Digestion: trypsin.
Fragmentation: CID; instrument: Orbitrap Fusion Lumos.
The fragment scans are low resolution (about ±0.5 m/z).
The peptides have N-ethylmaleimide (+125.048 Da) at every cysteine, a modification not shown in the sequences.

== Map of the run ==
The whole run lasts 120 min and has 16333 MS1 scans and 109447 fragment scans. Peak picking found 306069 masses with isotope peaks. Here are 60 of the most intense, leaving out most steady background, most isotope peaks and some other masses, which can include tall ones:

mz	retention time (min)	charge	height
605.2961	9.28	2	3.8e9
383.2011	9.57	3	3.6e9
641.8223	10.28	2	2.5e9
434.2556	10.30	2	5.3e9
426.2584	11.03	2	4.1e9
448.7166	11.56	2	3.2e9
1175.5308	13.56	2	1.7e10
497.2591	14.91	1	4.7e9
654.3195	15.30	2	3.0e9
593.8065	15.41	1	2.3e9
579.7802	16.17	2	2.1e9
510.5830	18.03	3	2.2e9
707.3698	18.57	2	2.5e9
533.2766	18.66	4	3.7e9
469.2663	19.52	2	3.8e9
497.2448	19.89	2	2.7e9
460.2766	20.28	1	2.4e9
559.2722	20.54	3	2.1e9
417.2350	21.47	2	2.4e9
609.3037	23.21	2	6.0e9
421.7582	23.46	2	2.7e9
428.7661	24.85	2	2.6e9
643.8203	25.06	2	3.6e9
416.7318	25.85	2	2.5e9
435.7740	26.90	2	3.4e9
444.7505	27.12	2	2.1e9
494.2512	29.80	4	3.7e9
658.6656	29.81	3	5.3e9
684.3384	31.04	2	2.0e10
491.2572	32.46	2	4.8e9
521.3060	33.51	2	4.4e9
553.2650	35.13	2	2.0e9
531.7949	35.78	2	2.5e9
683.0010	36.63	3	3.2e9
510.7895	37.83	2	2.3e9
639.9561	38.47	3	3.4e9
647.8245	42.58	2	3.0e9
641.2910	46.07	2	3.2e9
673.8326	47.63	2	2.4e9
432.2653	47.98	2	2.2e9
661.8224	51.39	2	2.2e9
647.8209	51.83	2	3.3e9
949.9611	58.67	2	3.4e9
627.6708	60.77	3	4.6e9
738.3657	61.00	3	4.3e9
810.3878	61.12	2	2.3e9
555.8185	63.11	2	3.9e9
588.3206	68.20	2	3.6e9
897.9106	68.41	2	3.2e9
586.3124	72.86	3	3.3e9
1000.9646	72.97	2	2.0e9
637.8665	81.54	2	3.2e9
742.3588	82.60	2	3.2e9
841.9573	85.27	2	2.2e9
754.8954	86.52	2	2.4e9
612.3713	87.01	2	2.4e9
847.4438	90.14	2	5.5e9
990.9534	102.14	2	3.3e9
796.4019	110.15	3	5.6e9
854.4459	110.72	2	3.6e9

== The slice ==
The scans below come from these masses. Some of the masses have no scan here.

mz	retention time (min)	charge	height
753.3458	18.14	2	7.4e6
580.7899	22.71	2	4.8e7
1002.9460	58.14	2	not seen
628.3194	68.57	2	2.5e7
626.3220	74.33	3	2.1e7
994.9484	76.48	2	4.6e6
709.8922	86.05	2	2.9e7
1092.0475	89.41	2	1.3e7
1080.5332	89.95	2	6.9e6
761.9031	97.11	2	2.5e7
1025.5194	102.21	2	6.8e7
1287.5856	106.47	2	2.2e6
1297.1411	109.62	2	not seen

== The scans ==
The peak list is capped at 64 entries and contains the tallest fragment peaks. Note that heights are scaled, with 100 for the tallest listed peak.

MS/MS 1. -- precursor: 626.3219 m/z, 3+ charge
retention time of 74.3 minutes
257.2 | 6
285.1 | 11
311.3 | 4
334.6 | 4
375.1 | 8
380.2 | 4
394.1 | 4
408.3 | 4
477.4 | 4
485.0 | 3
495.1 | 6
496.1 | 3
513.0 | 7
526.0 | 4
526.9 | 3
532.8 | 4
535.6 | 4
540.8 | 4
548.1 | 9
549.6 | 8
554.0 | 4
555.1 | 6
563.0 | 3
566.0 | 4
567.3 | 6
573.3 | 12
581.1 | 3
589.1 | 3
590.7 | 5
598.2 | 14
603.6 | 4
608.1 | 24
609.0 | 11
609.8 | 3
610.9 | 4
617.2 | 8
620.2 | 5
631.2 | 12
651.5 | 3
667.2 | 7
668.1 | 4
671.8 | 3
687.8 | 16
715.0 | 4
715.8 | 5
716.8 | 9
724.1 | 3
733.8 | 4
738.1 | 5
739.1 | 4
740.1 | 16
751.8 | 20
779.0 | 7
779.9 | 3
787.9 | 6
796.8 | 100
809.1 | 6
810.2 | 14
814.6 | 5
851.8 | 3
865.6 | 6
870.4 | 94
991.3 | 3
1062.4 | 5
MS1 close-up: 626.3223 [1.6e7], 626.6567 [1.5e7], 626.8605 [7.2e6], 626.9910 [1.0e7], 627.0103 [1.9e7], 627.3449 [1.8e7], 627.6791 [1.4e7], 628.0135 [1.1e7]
Ranked matches:
#1 HFLNRFPSVYLQCK: 99%
Assignments:
285.1: b2
375.1: y2
549.6: b9 2+
598.2: y4-H2O
631.2: b10 2+
687.8: b11 2+
740.1: y11 2+
751.8: b12 2+
796.8: y12 2+
870.4: y13 2+
1062.4: y8

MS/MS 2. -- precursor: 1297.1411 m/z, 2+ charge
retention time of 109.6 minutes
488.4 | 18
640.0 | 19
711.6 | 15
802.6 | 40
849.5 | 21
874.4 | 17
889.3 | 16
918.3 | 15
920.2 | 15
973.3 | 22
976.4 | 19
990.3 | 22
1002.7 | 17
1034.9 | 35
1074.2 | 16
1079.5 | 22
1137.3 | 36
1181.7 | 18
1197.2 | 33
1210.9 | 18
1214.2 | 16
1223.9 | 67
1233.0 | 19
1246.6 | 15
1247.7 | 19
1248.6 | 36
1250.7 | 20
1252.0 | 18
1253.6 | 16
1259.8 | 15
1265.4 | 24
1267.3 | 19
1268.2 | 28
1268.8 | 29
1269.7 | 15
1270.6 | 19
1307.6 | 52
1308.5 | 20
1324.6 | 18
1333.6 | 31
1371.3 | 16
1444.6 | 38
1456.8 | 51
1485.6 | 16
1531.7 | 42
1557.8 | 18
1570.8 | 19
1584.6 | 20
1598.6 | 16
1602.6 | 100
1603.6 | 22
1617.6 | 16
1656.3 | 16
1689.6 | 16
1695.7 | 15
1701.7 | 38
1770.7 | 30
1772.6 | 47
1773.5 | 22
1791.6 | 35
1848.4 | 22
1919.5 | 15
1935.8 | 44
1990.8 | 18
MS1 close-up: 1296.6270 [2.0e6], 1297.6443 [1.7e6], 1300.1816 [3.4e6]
Ranked matches:
#1 EAGASEIYAVASHGLFTSGAADVLEK: 99%
Assignments:
488.4: y4
640.0: b7-H2O
874.4: b9-H2O
889.3: y9
973.3: b10-H2O or y10-NH3
990.3: y10
1137.3: y11
1197.2: y24 2+
1223.9: b25 2+
1250.7: y12
1307.6: y13
1308.5: y13 M+1
1444.6: y14
1456.8: b15
1531.7: y15
1584.6: y16-H2O
1602.6: y16
1701.7: y17
1772.6: y18
1773.5: y18 M+1
1791.6: b18
1919.5: b20
1935.8: y19
1990.8: b21

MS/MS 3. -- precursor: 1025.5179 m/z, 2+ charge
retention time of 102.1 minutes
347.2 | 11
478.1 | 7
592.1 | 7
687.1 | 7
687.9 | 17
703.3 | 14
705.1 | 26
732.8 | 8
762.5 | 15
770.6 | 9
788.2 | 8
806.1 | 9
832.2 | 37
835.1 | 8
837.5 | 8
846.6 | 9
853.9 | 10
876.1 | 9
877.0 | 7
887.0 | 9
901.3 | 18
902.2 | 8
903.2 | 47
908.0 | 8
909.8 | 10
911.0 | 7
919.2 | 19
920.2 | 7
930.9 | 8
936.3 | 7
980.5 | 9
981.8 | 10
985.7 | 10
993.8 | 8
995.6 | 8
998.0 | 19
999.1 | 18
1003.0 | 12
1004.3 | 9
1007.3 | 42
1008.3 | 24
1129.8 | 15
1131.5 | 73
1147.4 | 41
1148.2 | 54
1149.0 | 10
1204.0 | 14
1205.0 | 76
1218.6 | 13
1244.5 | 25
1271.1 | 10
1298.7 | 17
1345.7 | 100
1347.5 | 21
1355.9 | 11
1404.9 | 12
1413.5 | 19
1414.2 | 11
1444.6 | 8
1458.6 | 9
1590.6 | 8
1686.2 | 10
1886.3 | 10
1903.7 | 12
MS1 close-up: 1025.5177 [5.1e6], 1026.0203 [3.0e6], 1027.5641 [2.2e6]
Ranked matches:
#1 SFNENITLDIAENEITVK: 99%
Assignments:
347.2: y3
478.1: b4
592.1: b5
687.1: b6-H2O
703.3: y6
705.1: b6
788.2: b7-H2O
806.1: b7
832.2: y7
901.3: b8-H2O
903.2: y8
919.2: b8
920.2: b8 M+1
981.8: y17 2+
1131.5: y10
1147.4: b10
1218.6: b11
1244.5: y11
1345.7: y12
1347.5: b12
1444.6: b13-NH3
1458.6: y13
1590.6: b14
1903.7: b17

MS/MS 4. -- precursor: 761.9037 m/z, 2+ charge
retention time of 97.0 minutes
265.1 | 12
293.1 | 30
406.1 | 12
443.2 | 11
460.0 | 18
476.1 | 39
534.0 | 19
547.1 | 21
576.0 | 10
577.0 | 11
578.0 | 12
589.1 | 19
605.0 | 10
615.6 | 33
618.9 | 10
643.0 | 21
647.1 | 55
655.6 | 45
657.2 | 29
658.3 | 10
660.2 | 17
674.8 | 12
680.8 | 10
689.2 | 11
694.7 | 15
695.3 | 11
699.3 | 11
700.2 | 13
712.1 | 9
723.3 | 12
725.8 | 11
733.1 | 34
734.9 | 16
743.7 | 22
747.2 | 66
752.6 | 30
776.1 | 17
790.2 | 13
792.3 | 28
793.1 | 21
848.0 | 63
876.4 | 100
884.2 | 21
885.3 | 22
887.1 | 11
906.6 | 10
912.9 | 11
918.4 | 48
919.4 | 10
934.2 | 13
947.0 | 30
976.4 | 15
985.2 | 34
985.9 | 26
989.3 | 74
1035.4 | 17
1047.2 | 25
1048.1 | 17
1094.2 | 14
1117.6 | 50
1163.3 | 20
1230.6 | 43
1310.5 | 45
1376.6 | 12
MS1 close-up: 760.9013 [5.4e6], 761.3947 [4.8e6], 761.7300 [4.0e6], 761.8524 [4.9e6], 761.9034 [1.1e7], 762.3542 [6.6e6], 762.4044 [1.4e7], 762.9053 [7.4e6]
Ranked matches:
#1 YEIQLESALSELK: 99%
Assignments:
265.1: a2
293.1: b2
406.1: b3
476.1: y4
534.0: b4
589.1: y5
615.6: y11 2+
647.1: b5
660.2: y6
747.2: y7
752.6: parent-H2O 2+
776.1: b6
876.4: y8
934.2: b8
989.3: y9
1047.2: b9
1048.1: b9 M+1
1117.6: y10
1230.6: y11
1376.6: b12

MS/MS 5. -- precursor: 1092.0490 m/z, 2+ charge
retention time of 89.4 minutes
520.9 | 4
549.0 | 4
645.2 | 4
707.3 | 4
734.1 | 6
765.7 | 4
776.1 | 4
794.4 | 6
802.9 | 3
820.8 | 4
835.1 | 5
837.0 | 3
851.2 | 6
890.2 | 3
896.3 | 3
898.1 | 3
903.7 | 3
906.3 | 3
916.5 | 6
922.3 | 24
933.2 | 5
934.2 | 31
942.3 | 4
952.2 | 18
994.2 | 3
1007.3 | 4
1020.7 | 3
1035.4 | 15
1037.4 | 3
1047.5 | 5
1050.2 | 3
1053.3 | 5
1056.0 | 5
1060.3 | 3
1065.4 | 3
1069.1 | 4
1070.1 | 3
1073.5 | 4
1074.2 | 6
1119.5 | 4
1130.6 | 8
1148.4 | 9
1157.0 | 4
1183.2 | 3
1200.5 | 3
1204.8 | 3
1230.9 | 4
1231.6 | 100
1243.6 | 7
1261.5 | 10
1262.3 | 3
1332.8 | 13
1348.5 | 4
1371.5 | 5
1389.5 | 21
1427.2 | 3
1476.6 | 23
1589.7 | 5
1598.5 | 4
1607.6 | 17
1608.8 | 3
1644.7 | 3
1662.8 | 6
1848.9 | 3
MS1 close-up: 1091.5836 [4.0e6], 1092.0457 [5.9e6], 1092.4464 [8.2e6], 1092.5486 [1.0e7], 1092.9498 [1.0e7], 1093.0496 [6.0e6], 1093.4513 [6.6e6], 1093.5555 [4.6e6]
Ranked matches:
#1 LGEYLMSGTPVLSTNVGETSK: 99%
Assignments:
520.9: y5
707.3: b6
734.1: y7
776.1: b7-H2O
794.4: b7
851.2: b8
922.3: y9
934.2: b9-H2O
952.2: b9
1035.4: y10
1130.6: b11-H2O
1148.4: b11
1231.6: y12
1243.6: b12-H2O
1261.5: b12
1332.8: y13
1348.5: b13
1371.5: y14-H2O
1389.5: y14
1476.6: y15
1589.7: y16-H2O
1607.6: y16
1644.7: b16-H2O
1662.8: b16
1848.9: b18

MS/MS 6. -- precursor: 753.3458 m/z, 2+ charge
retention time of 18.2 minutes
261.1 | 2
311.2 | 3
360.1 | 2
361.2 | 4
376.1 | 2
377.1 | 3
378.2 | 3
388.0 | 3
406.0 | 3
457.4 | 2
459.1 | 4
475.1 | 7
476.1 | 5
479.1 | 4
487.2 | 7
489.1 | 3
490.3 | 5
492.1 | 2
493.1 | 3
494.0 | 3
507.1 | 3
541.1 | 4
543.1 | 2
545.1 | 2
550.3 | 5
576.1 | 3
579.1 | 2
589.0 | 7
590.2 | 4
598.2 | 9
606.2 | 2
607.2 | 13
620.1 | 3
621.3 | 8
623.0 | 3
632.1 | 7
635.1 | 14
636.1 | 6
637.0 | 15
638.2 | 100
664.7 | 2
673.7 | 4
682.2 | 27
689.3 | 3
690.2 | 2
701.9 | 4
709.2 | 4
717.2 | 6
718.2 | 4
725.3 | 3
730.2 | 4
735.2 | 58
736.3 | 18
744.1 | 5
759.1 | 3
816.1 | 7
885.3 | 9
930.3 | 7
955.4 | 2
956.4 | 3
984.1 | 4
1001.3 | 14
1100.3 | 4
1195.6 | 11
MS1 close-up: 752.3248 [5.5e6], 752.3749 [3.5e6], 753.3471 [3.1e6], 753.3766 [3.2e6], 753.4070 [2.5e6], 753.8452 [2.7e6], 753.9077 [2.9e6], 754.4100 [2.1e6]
Ranked matches:
#1 ELYVANGGPDGGDGGK: 99%
Assignments:
261.1: y3
376.1: y4
388.0: b3-H2O
406.0: b3
487.2: b4-H2O
490.3: y6
576.1: b5
730.2: b7-NH3
816.1: y10
930.3: y11
1001.3: y12
1100.3: y13

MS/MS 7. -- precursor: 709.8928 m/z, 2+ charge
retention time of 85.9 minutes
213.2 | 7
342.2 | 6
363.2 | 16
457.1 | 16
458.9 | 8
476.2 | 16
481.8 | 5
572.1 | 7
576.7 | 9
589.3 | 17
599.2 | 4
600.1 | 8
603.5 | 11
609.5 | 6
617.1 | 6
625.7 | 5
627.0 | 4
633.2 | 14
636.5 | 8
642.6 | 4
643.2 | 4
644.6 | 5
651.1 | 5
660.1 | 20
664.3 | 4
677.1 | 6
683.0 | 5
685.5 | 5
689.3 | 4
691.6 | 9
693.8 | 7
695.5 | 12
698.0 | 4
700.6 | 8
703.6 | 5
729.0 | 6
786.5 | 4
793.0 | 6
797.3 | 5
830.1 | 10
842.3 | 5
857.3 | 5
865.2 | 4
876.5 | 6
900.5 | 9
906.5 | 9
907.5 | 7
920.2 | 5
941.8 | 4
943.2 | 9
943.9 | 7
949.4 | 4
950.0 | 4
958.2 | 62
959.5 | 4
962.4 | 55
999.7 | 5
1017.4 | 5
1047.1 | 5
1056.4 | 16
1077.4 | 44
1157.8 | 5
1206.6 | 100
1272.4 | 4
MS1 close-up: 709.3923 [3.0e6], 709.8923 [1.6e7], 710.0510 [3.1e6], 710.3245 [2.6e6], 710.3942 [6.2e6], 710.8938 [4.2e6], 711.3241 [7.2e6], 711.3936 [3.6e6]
Ranked matches:
#1 VLEDPYILITDK: 99%
Assignments:
213.2: b2
342.2: b3
363.2: y3
457.1: b4
476.2: y4
481.8: y8 2+
589.3: y5
603.5: y10 2+
660.1: y11 2+
689.3: a6
700.6: parent-H2O 2+
830.1: b7
943.2: b8
962.4: y8
1056.4: b9
1077.4: y9
1206.6: y10
1272.4: b11

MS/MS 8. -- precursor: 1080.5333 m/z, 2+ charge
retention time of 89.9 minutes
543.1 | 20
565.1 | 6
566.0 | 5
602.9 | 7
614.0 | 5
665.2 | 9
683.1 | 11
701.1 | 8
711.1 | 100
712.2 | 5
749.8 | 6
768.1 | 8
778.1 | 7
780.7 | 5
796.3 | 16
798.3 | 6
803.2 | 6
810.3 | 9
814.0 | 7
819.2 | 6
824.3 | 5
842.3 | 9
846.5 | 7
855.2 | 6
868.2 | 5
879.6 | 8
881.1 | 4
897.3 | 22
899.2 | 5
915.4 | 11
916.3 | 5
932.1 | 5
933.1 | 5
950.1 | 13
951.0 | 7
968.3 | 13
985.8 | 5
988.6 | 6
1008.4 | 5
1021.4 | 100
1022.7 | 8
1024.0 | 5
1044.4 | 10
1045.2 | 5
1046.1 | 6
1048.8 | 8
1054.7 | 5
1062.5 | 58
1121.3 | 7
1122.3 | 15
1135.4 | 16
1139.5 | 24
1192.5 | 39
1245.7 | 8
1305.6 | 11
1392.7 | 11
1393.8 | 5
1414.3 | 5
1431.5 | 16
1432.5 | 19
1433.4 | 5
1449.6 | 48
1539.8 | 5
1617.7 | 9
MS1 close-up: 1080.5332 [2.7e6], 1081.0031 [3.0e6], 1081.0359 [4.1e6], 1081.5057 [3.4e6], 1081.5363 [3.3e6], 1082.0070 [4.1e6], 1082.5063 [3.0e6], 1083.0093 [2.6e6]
Ranked matches:
#1 ENVYDFSLGNPNVPAPEAVK: 99%
Assignments:
543.1: y5
711.1: y7
712.2: y7 M+1
768.1: b6
810.3: y8
855.2: b7
950.1: y18-H2O 2+
968.3: b8
1008.4: b9-NH3
1021.4: y10
1121.3: b10-H2O
1135.4: y11
1139.5: b10
1192.5: y12
1305.6: y13
1392.7: y14
1393.8: y14 M+1
1431.5: b13-H2O
1432.5: b13-NH3
1433.4: b13-NH3 M+1
1449.6: b13
1539.8: y15
1617.7: b15

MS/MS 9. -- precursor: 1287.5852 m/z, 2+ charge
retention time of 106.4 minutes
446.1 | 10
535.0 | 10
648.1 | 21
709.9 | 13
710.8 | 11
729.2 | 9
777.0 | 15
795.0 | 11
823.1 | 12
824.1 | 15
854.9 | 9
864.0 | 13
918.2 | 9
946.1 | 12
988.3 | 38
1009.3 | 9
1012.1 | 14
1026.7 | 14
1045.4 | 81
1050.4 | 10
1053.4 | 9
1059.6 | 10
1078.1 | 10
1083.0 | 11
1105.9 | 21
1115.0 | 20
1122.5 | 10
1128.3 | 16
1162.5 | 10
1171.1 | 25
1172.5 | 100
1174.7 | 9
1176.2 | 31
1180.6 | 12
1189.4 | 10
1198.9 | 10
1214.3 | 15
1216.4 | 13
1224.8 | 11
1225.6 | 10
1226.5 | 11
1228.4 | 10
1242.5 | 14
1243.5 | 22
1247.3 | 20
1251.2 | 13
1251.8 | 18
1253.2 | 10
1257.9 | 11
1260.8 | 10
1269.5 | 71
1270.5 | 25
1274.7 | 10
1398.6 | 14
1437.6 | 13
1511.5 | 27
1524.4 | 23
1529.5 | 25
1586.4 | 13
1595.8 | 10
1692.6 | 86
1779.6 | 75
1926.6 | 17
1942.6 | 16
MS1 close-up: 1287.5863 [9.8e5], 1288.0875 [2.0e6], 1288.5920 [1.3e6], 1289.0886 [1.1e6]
Ranked matches:
#1 TLMQGTYSPASNFMGPGWIDTDGK: 99%
Assignments:
446.1: a4
535.0: y5
648.1: y6
777.0: b7-H2O
795.0: b7
988.3: y9
1045.4: y10
1050.4: b10
1115.0: y21 2+
1176.2: y11
1180.6: y22 2+
1398.6: b13
1437.6: y13
1511.5: b14-H2O
1524.4: y14
1529.5: b14
1586.4: b15
1692.6: y16
1779.6: y17
1926.6: b18
1942.6: y18

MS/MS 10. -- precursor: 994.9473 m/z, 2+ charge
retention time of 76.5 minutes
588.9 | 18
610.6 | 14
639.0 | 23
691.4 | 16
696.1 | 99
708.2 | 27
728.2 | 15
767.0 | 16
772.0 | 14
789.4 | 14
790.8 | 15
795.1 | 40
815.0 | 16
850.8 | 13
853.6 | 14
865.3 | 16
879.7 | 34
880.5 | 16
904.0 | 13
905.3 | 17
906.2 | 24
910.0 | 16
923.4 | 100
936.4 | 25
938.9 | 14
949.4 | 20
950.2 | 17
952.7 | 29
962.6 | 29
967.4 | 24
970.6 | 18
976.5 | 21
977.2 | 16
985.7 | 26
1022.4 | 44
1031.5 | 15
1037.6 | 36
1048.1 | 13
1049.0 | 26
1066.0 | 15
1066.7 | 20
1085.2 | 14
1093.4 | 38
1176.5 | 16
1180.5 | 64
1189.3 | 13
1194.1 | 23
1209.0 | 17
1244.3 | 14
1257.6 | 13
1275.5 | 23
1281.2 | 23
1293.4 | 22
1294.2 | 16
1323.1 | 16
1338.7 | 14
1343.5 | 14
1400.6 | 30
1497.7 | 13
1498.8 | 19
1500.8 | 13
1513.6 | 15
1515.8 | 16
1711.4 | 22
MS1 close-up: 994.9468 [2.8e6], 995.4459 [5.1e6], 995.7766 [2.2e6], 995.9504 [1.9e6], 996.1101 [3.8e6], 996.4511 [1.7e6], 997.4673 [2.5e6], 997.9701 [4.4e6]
Ranked matches:
#1 TEENDGYSAVQVGFVDMK: 99%
Assignments:
639.0: y5
696.1: y6
795.1: y7
879.7: y16 2+
905.3: y8-H2O
923.4: y8
950.2: b9-NH3
967.4: b9
1022.4: y9
1093.4: y10
1176.5: b11-H2O
1180.5: y11
1275.5: b12-H2O
1293.4: b12
1343.5: y12
1400.6: y13
1497.7: b14 or y14-H2O
1515.8: y14

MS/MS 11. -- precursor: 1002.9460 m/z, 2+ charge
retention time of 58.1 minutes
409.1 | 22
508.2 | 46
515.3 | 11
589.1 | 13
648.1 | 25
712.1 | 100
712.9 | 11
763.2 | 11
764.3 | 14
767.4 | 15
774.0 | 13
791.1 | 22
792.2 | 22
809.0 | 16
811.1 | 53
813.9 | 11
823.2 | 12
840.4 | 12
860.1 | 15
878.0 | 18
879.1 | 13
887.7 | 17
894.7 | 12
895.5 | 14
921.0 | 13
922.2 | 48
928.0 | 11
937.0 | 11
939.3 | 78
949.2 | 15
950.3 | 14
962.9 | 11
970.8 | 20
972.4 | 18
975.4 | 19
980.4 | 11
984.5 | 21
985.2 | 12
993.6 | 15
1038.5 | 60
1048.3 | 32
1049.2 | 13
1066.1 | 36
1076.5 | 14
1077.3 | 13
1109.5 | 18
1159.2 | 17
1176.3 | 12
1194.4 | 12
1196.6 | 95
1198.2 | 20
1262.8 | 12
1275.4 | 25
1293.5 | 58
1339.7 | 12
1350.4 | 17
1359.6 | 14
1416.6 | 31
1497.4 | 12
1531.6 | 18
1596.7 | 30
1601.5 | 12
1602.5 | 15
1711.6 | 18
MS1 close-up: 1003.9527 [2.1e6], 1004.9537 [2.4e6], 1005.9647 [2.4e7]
Compared with scan 10, this peptide measures about 16.00 Da heavier. The peaks in common include that scan's b12. Moved by the same mass: that scan's y6 to 712.1, y7 to 811.1, y8 to 939.3, y9 to 1038.5, y10 to 1109.5.
Ranked matches:
#1 TEENDGYSAVQVGFVDM(ox)K: 99%
Assignments:
409.1: y3
508.2: y4
589.1: b5
712.1: y6
712.9: y6 M+1
791.1: b7-H2O
792.2: b7-NH3
809.0: b7
811.1: y7
887.7: y16 2+
939.3: y8
949.2: b9-H2O
1038.5: y9
1048.3: b10-H2O
1049.2: b10-H2O M+1
1066.1: b10
1109.5: y10
1176.3: b11-H2O
1194.4: b11
1196.6: y11
1275.4: b12-H2O
1293.5: b12
1350.4: b13
1359.6: y12
1416.6: y13
1497.4: b14
1531.6: y14
1596.7: b15
1711.6: b16

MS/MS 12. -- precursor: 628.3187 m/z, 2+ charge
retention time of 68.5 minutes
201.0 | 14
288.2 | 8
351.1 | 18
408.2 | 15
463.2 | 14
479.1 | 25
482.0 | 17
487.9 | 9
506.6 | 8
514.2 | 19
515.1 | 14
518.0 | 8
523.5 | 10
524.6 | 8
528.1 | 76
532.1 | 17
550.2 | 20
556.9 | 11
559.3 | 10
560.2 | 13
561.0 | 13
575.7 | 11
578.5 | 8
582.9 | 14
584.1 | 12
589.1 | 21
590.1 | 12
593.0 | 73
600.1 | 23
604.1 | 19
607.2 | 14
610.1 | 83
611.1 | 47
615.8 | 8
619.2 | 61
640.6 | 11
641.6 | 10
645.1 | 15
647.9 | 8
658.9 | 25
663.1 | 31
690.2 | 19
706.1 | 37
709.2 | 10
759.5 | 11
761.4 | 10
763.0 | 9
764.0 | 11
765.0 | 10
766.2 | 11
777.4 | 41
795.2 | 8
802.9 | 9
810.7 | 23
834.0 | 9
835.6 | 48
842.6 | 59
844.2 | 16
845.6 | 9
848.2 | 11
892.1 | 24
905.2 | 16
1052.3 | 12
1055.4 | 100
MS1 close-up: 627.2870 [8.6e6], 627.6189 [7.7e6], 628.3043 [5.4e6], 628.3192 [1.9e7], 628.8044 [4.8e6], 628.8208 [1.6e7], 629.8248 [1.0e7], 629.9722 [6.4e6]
Ranked matches:
#1 SIYDAINAGFGK: 99%
Assignments:
201.0: b2
351.1: y3
408.2: y4
479.1: b4 or y5
528.1: y10 2+
532.1: b5-H2O
550.2: b5
593.0: y6
619.2: parent-H2O 2+
663.1: b6
706.1: y7
777.4: y8
848.2: b8
892.1: y9
905.2: b9
1052.3: b10
1055.4: y10

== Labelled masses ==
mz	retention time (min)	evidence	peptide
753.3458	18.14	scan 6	ELYVANGGPDGGDGGK
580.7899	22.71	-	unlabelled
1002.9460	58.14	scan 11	TEENDGYSAVQVGFVDM(ox)K
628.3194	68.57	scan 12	SIYDAINAGFGK
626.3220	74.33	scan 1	HFLNRFPSVYLQCK
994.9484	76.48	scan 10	TEENDGYSAVQVGFVDMK
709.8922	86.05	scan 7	VLEDPYILITDK
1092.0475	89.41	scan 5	LGEYLMSGTPVLSTNVGETSK
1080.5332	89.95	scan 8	ENVYDFSLGNPNVPAPEAVK
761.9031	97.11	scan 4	YEIQLESALSELK
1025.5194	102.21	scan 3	SFNENITLDIAENEITVK
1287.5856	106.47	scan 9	TLMQGTYSPASNFMGPGWIDTDGK
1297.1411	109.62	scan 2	EAGASEIYAVASHGLFTSGAADVLEK